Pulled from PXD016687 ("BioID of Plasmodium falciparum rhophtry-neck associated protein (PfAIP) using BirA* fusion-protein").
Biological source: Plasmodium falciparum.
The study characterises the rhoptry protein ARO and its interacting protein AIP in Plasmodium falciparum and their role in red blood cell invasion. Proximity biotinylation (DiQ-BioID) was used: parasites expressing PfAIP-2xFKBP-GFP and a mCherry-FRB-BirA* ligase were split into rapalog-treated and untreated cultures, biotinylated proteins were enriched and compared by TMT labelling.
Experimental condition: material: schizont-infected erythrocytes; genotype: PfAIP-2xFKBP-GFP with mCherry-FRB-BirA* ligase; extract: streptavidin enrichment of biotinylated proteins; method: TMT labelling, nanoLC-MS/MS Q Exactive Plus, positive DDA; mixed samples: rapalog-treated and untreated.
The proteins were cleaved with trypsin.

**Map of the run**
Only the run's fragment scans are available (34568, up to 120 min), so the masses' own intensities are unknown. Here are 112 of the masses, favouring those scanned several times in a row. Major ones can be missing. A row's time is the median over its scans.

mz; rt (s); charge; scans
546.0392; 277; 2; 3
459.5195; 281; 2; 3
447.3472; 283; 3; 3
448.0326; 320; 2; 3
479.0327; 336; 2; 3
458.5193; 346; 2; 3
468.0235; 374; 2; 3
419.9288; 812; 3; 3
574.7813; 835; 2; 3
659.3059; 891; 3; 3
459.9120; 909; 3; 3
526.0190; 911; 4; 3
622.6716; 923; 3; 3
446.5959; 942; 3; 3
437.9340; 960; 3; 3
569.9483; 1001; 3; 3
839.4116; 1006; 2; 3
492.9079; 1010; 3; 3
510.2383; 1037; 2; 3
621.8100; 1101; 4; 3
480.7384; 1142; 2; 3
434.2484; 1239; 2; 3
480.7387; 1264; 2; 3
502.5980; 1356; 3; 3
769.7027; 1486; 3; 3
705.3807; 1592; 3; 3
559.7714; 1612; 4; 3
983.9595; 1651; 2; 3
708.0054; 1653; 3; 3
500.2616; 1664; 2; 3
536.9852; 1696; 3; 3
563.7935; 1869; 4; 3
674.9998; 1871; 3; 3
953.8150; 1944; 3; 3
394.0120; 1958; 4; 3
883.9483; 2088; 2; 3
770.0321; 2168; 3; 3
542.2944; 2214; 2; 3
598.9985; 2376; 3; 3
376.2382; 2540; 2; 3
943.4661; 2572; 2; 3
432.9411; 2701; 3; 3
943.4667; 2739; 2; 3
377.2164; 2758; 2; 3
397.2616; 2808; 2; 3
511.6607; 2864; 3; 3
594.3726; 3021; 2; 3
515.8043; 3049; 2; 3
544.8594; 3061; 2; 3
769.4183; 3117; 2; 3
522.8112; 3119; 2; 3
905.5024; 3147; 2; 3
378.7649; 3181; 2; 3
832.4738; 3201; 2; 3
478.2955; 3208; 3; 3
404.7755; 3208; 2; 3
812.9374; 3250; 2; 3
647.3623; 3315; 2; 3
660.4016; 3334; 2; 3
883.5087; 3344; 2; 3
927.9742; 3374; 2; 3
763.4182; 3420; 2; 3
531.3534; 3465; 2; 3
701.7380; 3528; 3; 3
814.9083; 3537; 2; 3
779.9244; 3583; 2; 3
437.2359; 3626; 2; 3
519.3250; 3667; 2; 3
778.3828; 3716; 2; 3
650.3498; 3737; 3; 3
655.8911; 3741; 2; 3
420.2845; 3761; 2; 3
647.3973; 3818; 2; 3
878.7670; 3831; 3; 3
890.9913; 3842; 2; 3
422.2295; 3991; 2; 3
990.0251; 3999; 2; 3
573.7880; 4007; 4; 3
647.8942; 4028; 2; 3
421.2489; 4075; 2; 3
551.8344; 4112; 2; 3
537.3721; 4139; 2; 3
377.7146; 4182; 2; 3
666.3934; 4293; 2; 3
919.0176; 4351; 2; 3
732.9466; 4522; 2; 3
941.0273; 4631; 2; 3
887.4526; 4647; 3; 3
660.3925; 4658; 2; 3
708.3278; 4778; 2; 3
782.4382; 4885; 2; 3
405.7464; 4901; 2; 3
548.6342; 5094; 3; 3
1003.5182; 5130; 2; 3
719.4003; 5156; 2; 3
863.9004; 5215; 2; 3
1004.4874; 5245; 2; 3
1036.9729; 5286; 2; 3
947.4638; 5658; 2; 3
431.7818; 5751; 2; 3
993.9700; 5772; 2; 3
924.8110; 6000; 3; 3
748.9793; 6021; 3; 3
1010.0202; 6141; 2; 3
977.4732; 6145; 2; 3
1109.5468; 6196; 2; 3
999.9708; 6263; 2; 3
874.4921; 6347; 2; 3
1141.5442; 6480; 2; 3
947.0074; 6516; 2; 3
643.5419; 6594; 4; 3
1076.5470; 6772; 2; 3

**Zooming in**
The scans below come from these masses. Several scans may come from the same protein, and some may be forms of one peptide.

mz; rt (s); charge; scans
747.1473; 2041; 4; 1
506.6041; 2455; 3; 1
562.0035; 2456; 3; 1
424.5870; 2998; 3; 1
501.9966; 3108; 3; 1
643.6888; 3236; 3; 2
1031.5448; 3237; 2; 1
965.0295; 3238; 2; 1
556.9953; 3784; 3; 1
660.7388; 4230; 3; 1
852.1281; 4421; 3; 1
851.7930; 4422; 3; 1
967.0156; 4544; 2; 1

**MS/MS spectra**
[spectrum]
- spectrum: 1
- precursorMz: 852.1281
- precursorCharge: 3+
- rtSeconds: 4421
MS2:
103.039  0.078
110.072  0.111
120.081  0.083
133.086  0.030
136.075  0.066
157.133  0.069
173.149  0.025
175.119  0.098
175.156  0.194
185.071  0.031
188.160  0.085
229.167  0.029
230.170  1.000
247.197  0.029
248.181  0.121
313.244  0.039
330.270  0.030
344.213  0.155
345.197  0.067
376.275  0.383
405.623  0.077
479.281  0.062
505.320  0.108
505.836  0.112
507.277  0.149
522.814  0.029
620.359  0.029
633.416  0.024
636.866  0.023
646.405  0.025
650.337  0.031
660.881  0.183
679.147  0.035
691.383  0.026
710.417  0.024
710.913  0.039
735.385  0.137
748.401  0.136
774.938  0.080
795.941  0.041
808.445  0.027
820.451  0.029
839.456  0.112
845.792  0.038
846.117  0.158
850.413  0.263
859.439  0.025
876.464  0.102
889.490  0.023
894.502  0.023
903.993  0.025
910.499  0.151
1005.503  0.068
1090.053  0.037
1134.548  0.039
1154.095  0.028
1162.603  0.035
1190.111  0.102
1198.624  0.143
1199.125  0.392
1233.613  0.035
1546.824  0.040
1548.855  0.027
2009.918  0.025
Sequence: (+229.16)-NYIDDIK(+229.16)VEEQGGEEK(+229.16) picked at isotope +1, probability 99%
Assigned peaks: immonium Y = 136.075, intact tag = 230.170, b1 = 344.213, y1 = 376.275, a2 = 479.281, y2 = 505.320, b2 = 507.277, b3 = 620.359, b7^2+ = 660.881, y4 = 691.383, b8^2+ = 710.417, b8^2+ M+1 = 710.913, b4 = 735.385, y5 = 748.401, b9^2+ = 774.938, y10^2+ = 795.941, b10^2+ = 839.456, precursor-H2O^3+ = 845.792, precursor-NH3^3+ = 846.117, b5 = 850.413, y6-NH3 = 859.439, y6 = 876.464, y7 = 1005.503, y8 = 1134.548, y9 = 1233.613, b9 = 1548.855

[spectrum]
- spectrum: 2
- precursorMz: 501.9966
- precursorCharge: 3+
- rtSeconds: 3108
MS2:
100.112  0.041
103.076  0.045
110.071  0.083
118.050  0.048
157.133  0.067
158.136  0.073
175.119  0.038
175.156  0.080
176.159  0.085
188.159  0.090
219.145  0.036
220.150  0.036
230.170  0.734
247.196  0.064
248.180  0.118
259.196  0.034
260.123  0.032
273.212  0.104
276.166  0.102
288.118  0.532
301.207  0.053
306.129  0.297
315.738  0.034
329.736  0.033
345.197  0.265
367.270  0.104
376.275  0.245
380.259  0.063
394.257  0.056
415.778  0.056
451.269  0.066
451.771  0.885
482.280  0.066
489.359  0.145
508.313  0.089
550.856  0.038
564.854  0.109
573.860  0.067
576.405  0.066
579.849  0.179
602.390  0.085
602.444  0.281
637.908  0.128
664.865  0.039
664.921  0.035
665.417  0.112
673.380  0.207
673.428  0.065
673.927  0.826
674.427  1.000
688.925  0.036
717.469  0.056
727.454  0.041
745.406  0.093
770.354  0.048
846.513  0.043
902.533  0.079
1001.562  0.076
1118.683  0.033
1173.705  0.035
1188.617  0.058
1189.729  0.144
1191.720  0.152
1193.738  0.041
Sequence: (+229.16)-AK(+229.16)EDILK(+229.16), probability 99%
Assigned peaks: intact tag = 230.170, a1 = 273.212, b1 = 301.207, b2^2+ = 329.736, y1 = 376.275, b3^2+ = 394.257, b4^2+ = 451.771, y2 = 489.359, b5^2+ = 508.313, b6^2+ = 564.854, y6^2+ = 602.390, y3 = 602.444, y4 = 717.469, y5 = 846.513, b4 = 902.533

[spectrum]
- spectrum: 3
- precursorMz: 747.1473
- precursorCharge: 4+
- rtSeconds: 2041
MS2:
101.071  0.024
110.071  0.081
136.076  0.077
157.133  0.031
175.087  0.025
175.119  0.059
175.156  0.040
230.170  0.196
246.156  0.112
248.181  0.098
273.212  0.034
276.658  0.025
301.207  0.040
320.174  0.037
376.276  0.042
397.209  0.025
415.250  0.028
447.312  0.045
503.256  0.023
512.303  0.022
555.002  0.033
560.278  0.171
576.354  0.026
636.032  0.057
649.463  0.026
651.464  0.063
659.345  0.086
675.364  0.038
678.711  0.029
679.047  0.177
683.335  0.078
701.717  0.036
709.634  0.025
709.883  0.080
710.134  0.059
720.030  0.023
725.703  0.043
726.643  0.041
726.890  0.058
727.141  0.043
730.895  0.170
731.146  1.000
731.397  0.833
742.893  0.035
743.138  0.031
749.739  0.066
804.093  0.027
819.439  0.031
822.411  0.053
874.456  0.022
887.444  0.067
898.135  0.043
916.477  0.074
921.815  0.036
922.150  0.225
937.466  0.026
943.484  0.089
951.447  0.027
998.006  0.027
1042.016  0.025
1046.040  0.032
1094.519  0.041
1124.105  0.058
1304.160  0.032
Sequence: (+229.16)-AM(+15.99)QYPDENEK(+229.16)K(+229.16)ENEEAK(+229.16), probability 90%
Assigned peaks: immonium Q = 101.071, immonium Y = 136.076, intact tag = 230.170, a1 = 273.212, b1 = 301.207, y1 = 376.276, y2 = 447.312, b3-CH4SO = 512.303, y8^3+ = 555.002, y3 = 576.354, y10^3+ = 636.032, b4-CH4SO = 675.364, y11^3+ = 679.047, precursor-CH4SO^4+ = 731.146, precursor-CH4SO^4+ M+1 = 731.397, precursor-NH3^4+ = 742.893, precursor-NH3^4+ M+1 = 743.138, y13^3+ = 749.739, y14^3+ = 804.093, y5 = 819.439, b6-CH4SO = 887.444, b6 = 951.447, y13^2+ = 1124.105

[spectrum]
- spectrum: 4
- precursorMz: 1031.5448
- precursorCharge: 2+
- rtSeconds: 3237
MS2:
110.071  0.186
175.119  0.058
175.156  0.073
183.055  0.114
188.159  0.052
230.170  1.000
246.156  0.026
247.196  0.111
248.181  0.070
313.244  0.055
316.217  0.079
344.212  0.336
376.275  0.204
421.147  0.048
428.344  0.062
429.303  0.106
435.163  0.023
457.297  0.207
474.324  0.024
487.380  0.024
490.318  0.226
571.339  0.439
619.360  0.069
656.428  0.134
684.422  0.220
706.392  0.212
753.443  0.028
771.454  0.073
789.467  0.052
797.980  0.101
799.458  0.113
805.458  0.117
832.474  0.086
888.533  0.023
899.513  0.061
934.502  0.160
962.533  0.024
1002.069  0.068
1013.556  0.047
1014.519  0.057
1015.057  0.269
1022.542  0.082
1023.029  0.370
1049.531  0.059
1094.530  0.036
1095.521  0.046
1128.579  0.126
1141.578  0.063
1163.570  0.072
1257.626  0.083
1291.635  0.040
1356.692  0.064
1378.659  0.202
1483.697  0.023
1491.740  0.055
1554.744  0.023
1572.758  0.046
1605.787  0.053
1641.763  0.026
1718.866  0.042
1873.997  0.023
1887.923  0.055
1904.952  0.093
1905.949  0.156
Sequence: (+229.16)-NLNISQNDEVSENK(+229.16), probability 99%
Assigned peaks: intact tag = 230.170, a1 = 316.217, b1 = 344.212, y1 = 376.275, a2 = 429.303, b2 = 457.297, y2 = 490.318, b3 = 571.339, y3 = 619.360, a4 = 656.428, b4 = 684.422, y4 = 706.392, b5-H2O = 753.443, b5 = 771.454, y5 = 805.458, b6 = 899.513, y6 = 934.502, b7 = 1013.556, precursor-H2O^2+ = 1022.542, precursor-NH3^2+ = 1023.029, y7 = 1049.531, b8 = 1128.579, y8 = 1163.570, b9 = 1257.626, y9 = 1291.635, b10 = 1356.692, y10 = 1378.659, y11 = 1491.740, b12-H2O = 1554.744, b12 = 1572.758, y12 = 1605.787, y13 = 1718.866

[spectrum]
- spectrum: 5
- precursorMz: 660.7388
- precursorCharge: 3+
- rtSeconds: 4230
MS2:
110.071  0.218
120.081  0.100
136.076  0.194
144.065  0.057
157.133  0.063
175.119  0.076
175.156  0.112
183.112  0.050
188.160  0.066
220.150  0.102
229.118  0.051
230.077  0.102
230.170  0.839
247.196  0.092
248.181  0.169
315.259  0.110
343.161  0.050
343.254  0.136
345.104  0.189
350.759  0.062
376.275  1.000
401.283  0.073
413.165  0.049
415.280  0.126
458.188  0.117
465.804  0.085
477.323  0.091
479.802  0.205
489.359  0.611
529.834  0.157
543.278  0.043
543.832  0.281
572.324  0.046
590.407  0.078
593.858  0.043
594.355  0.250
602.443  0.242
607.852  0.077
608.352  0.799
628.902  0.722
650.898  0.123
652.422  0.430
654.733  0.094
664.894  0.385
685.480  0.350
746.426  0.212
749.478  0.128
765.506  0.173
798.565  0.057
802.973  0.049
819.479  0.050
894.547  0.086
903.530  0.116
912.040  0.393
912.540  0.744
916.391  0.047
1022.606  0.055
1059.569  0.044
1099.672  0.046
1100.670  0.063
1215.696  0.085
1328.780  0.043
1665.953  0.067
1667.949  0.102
Sequence: (+229.16)-LK(+229.16)EEQEIYIK(+229.16), probability 99%
Assigned peaks: immonium Y = 136.076, intact tag = 230.170, a1 = 315.259, b1 = 343.254, b2^2+ = 350.759, y1 = 376.275, b3^2+ = 415.280, b4^2+ = 479.802, y2 = 489.359, b5^2+ = 543.832, b6^2+ = 608.352, y3 = 652.422, precursor-H2O^3+ = 654.733, b7^2+ = 664.894, b8^2+ = 746.426, y4 = 765.506, b9^2+ = 802.973, y9^2+ = 819.479, y5 = 894.547, y6 = 1022.606, b6 = 1215.696, b7 = 1328.780

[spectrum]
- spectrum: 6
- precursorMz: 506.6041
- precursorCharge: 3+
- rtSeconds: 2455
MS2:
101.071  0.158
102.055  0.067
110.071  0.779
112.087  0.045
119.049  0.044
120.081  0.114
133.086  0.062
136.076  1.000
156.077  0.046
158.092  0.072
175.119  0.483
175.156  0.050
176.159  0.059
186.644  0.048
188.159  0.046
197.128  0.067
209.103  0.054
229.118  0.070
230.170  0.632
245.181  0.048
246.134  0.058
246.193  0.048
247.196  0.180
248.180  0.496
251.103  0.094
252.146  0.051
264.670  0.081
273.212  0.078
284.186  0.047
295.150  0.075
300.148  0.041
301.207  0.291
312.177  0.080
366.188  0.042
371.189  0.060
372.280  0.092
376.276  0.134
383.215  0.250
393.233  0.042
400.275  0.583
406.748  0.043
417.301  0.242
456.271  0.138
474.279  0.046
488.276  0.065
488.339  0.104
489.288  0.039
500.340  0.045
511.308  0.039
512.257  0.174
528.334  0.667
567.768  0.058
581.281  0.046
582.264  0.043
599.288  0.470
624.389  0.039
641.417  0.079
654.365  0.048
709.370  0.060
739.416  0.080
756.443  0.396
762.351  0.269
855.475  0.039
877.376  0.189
Sequence: (+229.16)-AVQLDYSEAHR, probability 99%
Assigned peaks: immonium Q = 101.071, immonium E = 102.055, immonium H = 110.071, immonium R-NH3 = 112.087, immonium Y = 136.076, y1-NH3 = 158.092, y1 = 175.119, internal AH = 209.103, internal LD = 229.118, intact tag = 230.170, internal YS = 251.103, a1 = 273.212, y2-NH3 = 295.150, y5^2+ = 300.148, b1 = 301.207, y2 = 312.177, y3-NH3 = 366.188, a2 = 372.280, y3 = 383.215, b2 = 400.275, a3 = 500.340, b3-NH3 = 511.308, y4 = 512.257, b3 = 528.334, y5-H2O = 581.281, y5-NH3 = 582.264, y5 = 599.288, b4-NH3 = 624.389, b4 = 641.417, b5-NH3 = 739.416, b5 = 756.443, y6 = 762.351, y7 = 877.376

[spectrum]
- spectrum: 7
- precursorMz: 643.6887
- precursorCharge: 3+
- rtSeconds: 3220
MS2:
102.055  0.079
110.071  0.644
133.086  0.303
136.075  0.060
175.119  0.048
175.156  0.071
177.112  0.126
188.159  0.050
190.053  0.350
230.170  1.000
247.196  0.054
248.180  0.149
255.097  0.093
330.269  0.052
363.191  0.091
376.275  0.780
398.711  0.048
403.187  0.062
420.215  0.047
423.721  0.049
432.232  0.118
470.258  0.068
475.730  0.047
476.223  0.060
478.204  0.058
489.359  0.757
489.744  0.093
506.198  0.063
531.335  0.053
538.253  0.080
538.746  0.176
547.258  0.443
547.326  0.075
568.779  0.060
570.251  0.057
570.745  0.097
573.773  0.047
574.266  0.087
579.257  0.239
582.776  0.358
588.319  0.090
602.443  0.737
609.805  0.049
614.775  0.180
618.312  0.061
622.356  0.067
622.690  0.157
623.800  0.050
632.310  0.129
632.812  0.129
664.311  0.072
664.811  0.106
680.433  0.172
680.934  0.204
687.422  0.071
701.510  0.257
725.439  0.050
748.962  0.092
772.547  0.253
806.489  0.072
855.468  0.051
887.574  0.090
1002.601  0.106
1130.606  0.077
Sequence: (+42.01)-M(+15.99)ENHK(+229.16)DDAVLLK(+229.16), probability 99%
Assigned peaks: immonium E = 102.055, immonium H = 110.071, b1 = 190.053, intact tag = 230.170, b2-CH4SO = 255.097, y1 = 376.275, y2 = 489.359, b4-CH4SO = 506.198, b7-H2O^2+ = 570.251, b7-NH3^2+ = 570.745, b7^2+ = 579.257, internal K(+229.16)DD = 588.319, y3 = 602.443, b8^2+ = 614.775, precursor-CH4SO^3+ = 622.356, b9^2+ = 664.311, b9^2+ M+1 = 664.811, y8^2+ = 680.433, y8^2+ M+1 = 680.934, y4 = 701.510, y9^2+ = 748.962, y5 = 772.547, y6 = 887.574, y7 = 1002.601

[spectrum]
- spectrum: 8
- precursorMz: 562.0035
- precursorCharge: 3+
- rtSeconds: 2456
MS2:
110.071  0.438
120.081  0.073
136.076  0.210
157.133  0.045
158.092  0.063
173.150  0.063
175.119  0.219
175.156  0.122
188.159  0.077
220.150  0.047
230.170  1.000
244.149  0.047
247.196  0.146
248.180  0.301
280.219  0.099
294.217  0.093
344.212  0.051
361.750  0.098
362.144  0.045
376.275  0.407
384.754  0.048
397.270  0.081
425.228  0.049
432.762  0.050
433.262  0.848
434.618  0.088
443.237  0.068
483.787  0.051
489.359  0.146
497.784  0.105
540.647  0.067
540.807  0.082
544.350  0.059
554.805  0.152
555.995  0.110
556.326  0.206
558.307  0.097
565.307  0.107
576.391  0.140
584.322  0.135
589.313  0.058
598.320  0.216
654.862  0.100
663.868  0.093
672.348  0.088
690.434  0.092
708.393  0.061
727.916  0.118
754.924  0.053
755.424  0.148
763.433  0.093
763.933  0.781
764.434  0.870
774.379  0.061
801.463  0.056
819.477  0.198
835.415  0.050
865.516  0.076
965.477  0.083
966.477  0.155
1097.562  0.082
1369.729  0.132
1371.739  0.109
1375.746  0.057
Sequence: (+229.16)-K(+229.16)YDENSLK(+229.16), probability 99%
Assigned peaks: immonium Y = 136.076, intact tag = 230.170, b1^2+ = 294.217, y1 = 376.275, b3^2+ = 433.262, y2 = 489.359, b4^2+ = 497.784, b5^2+ = 554.805, precursor-H2O^3+ = 555.995, precursor-NH3^3+ = 556.326, y3 = 576.391, b6-H2O^2+ = 589.313, b6^2+ = 598.320, b7^2+ = 654.862, y4 = 690.434, y5-H2O = 801.463, y5 = 819.477, b3 = 865.516, y7 = 1097.562

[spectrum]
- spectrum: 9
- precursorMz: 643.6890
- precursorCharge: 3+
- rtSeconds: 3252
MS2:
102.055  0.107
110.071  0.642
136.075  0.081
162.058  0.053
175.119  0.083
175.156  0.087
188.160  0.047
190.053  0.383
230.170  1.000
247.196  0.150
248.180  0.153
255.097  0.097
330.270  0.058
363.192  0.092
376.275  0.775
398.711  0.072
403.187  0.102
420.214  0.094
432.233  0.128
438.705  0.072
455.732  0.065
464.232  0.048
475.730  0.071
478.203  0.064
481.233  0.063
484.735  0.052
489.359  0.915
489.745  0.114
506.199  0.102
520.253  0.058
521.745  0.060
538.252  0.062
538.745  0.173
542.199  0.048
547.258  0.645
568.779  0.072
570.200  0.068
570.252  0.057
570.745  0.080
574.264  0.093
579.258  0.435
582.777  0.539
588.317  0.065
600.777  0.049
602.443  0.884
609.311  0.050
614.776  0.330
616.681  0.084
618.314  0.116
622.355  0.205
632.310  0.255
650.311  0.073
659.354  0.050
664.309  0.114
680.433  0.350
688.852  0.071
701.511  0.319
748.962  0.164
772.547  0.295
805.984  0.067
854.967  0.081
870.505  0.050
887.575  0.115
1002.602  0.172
Same precursor as scan 7. Shared peaks include that scan's y2, y3, y4, y5, y6, y7, y8^2+ and y9^2+.
Sequence: (+42.01)-M(+15.99)ENHK(+229.16)DDAVLLK(+229.16), probability 99%
Assigned peaks: immonium E = 102.055, immonium H = 110.071, a1 = 162.058, b1 = 190.053, intact tag = 230.170, b2-CH4SO = 255.097, y1 = 376.275, b5^2+ = 464.232, y2 = 489.359, b4-CH4SO = 506.199, b6^2+ = 521.745, a4 = 542.199, b4 = 570.200, b7-H2O^2+ = 570.252, b7-NH3^2+ = 570.745, b7^2+ = 579.258, internal K(+229.16)DD = 588.317, y3 = 602.443, b8^2+ = 614.776, precursor-CH4SO^3+ = 622.355, internal K(+229.16)DDA = 659.354, b9^2+ = 664.309, y8^2+ = 680.433, y4 = 701.511, y9^2+ = 748.962, y5 = 772.547, y10^2+ = 805.984, y11^2+ = 870.505, y6 = 887.575, y7 = 1002.602

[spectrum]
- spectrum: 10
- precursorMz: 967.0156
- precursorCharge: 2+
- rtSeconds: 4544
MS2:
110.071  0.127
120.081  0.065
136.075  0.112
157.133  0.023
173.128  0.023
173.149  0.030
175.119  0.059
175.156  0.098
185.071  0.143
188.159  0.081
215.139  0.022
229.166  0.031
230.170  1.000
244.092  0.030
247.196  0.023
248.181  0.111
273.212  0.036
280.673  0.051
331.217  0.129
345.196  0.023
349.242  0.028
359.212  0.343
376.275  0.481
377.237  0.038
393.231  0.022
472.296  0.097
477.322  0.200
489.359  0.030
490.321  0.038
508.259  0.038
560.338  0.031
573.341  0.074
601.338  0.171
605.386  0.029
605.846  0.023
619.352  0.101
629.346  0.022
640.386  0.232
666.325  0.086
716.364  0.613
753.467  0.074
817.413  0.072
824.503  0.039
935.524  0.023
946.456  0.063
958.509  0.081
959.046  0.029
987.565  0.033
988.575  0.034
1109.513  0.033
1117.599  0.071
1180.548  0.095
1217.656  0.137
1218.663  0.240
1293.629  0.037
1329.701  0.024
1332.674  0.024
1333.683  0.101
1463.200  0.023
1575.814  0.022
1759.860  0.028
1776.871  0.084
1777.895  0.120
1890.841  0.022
Sequence: (+229.16)-ELEN(+0.98)TEYAIYTK(+229.16), probability 99%
Assigned peaks: immonium Y = 136.075, intact tag = 230.170, a1 = 331.217, b1 = 359.212, y1 = 376.275, b2 = 472.296, y2 = 477.322, a3 = 573.341, b3 = 601.338, y3 = 640.386, b4 = 716.364, y4 = 753.467, b5 = 817.413, y5 = 824.503, b6 = 946.456, precursor-NH3^2+ = 958.509, y6 = 987.565, y6 M+1 = 988.575, b7 = 1109.513, b8 = 1180.548, y8 = 1217.656, b9 = 1293.629, y9 = 1332.674

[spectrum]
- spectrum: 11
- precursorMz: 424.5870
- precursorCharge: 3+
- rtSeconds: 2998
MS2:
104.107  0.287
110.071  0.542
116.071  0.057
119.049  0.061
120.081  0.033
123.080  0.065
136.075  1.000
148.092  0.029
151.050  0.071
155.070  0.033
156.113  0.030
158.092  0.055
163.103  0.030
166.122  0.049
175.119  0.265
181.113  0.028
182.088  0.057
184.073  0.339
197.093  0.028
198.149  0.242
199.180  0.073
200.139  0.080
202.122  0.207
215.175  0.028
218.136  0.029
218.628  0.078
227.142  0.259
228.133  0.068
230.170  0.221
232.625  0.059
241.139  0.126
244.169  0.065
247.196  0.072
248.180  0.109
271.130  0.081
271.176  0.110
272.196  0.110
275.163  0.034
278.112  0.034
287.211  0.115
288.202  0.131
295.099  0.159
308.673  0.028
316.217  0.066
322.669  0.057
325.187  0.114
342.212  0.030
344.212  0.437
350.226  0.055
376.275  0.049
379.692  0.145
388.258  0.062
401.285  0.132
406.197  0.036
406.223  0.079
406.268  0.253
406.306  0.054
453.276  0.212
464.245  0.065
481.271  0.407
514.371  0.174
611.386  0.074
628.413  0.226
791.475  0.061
Sequence: (+229.16)-NHYNLILR, probability 99%
Assigned peaks: immonium H = 110.071, immonium Y = 136.075, y1-NH3 = 158.092, y1 = 175.119, internal NL-CO = 200.139, internal NL = 228.133, intact tag = 230.170, b2-NH3^2+ = 232.625, b2^2+ = 241.139, y2-NH3 = 271.176, internal YN = 278.112, y2 = 288.202, a1 = 316.217, b3^2+ = 322.669, b1 = 344.212, b4^2+ = 379.692, y3 = 401.285, a2 = 453.276, b2-NH3 = 464.245, b2 = 481.271, y4 = 514.371, y5-NH3 = 611.386, y5 = 628.413, y6 = 791.475

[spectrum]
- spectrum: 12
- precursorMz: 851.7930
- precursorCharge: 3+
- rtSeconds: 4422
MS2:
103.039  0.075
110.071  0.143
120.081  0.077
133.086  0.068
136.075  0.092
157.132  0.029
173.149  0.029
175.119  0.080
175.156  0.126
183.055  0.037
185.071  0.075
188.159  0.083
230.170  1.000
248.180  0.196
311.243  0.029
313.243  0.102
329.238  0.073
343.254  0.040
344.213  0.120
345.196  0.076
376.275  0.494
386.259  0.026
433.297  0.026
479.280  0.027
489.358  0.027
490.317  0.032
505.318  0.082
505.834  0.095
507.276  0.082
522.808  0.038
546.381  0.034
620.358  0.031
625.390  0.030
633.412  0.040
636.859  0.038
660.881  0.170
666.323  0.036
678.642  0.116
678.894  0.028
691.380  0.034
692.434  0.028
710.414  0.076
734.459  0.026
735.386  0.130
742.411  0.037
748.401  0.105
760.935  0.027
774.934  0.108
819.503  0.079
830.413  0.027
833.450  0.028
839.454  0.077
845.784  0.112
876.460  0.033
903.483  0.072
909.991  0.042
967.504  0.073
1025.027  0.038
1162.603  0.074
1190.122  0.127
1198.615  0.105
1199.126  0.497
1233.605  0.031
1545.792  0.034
Sequence: (+229.16)-NYIDDIK(+229.16)VEEQGGEEK(+229.16), probability 99%
Assigned peaks: immonium Y = 136.075, intact tag = 230.170, b1 = 344.213, y1 = 376.275, a2 = 479.280, y2 = 505.318, b2 = 507.276, b3 = 620.358, b7^2+ = 660.881, y4 = 691.380, b8^2+ = 710.414, b4 = 735.386, y5 = 748.401, b9^2+ = 774.934, b10^2+ = 839.454, precursor-H2O^3+ = 845.784, y6 = 876.460, b11^2+ = 903.483, y12^2+ = 909.991, y13^2+ = 967.504, b14^2+ = 1025.027, y9 = 1233.605

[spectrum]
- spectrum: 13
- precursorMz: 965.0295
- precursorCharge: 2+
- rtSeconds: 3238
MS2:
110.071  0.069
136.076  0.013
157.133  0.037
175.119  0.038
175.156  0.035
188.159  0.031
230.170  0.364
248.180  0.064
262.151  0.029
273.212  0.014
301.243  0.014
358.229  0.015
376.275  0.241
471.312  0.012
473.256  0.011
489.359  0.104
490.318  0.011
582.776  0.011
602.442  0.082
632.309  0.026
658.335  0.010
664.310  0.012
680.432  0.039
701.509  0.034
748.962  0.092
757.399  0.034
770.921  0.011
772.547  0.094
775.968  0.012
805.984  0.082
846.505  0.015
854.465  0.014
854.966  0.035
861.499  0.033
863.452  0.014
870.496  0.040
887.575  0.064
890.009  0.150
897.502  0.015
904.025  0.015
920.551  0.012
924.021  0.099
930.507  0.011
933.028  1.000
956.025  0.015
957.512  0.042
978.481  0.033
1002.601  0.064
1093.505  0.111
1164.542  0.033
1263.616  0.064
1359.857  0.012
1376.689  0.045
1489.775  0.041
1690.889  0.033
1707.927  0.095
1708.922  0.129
Same neutral mass as scan 7, in a different charge state and at about the same time. Shared peaks include that scan's y2, y3, y4, y5, y6, y7, y8^2+ and y9^2+.
Sequence: (+42.01)-M(+15.99)ENHK(+229.16)DDAVLLK(+229.16), probability 99%
Assigned peaks: immonium H = 110.071, intact tag = 230.170, y1 = 376.275, y2 = 489.359, y3 = 602.442, b9^2+ = 664.310, y8^2+ = 680.432, y4 = 701.509, y9^2+ = 748.962, y5 = 772.547, y10^2+ = 805.984, y11-H2O^2+ = 861.499, b5-CH4SO = 863.452, y11^2+ = 870.496, y6 = 887.575, precursor-CH4SO^2+ = 933.028, precursor-H2O^2+ = 956.025, b6-CH4SO = 978.481, y7 = 1002.601, b7-CH4SO = 1093.505, b8-CH4SO = 1164.542, b9-CH4SO = 1263.616, y8 = 1359.857, b10-CH4SO = 1376.689, b11-CH4SO = 1489.775

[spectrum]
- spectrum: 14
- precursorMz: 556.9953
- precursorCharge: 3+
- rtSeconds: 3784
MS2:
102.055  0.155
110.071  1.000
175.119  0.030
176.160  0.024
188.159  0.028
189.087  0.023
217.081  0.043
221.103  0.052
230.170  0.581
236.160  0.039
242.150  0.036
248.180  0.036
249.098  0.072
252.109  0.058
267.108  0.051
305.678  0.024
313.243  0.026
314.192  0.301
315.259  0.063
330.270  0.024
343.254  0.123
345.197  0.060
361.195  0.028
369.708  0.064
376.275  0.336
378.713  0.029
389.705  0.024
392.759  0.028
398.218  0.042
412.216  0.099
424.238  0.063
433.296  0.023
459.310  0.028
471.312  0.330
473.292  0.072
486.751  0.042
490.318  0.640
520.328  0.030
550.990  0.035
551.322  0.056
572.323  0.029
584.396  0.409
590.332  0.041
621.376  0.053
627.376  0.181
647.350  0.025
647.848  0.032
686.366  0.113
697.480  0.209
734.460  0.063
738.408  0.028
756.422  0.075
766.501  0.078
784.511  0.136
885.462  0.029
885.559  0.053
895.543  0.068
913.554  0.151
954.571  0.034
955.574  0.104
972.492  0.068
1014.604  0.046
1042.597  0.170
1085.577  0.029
Sequence: (+229.16)-IQLLSEEHNK(+229.16), probability 99%
Assigned peaks: immonium E = 102.055, immonium H = 110.071, internal SE-CO = 189.087, internal SE = 217.081, intact tag = 230.170, internal QL = 242.150, internal EH-H2O = 249.098, internal HN = 252.109, internal EH = 267.108, y3-NH3^2+ = 305.678, y3^2+ = 314.192, a1 = 315.259, b1 = 343.254, y4-H2O^2+ = 369.708, y1 = 376.275, y4^2+ = 378.713, b2 = 471.312, y2-NH3 = 473.292, y6^2+ = 486.751, y2 = 490.318, precursor-H2O^3+ = 550.990, precursor-NH3^3+ = 551.322, b3 = 584.396, b8^2+ = 590.332, y3 = 627.376, b9^2+ = 647.350, b9^2+ M+1 = 647.848, b4 = 697.480, y4-H2O = 738.408, y4 = 756.422, b5-H2O = 766.501, b5 = 784.511, y5 = 885.462, a6 = 885.559, b6-H2O = 895.543, b6 = 913.554, y6 = 972.492, a7 = 1014.604, b7 = 1042.597, y7 = 1085.577

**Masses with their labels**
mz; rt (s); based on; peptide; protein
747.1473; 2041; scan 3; (+229.16)-AM(+15.99)QYPDENEK(+229.16)K(+229.16)ENEEAK(+229.16); 26S proteasome regulatory subunit RPN3, putative (A0A5K1K9F3)
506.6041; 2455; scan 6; (+229.16)-AVQLDYSEAHR; 26S proteasome regulatory subunit RPN3, putative (A0A5K1K9F3)
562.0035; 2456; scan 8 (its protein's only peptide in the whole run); (+229.16)-K(+229.16)YDENSLK(+229.16); ER membrane protein complex subunit 6 (Q8I5R2) (rests on one peptide)
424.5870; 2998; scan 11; (+229.16)-NHYNLILR; Eukaryotic translation initiation factor 3 subunit A (Q8I5S6)
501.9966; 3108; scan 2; (+229.16)-AK(+229.16)EDILK(+229.16); Eukaryotic translation initiation factor 3 subunit A (Q8I5S6)
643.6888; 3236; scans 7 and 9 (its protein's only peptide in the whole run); (+42.01)-M(+15.99)ENHK(+229.16)DDAVLLK(+229.16); pdx1 (rests on one peptide)
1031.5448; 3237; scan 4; (+229.16)-NLNISQNDEVSENK(+229.16); Rhoptry protein (Q8IKG8)
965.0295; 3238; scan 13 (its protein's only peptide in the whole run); (+42.01)-M(+15.99)ENHK(+229.16)DDAVLLK(+229.16); pdx1 (rests on one peptide)
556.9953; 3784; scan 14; (+229.16)-IQLLSEEHNK(+229.16); Eukaryotic translation initiation factor 3 subunit A (Q8I5S6)
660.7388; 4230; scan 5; (+229.16)-LK(+229.16)EEQEIYIK(+229.16); Rhoptry protein (Q8IKG8)
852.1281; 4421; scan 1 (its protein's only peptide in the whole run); (+229.16)-NYIDDIK(+229.16)VEEQGGEEK(+229.16) picked at isotope +1; KIF-binding protein (C0H5E2) (rests on one peptide)
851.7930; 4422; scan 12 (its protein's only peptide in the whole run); (+229.16)-NYIDDIK(+229.16)VEEQGGEEK(+229.16); KIF-binding protein (C0H5E2) (rests on one peptide)
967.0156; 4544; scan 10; (+229.16)-ELEN(+0.98)TEYAIYTK(+229.16); Eukaryotic translation initiation factor 3 subunit A (Q8I5S6)

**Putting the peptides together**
- Scans 2, 10, 11 and 14: 4 peptides of Eukaryotic translation initiation factor 3 subunit A (PF3D7_1212700, Q8I5S6). These scans cover residues 203-210, 305-311, 529-540 and 712-721 of its 1377 residues.
- Scans 3 and 6: 2 peptides of 26S proteasome regulatory subunit RPN3, putative (PF3D7_1338100, A0A5K1K9F3). These scans cover residues 264-274 and 462-478 of its 503 residues.
- Scans 4 and 5: 2 peptides of Rhoptry protein (PF3D7_1466900, Q8IKG8). These scans cover residues 426-435 and 1172-1185 of its 1416 residues.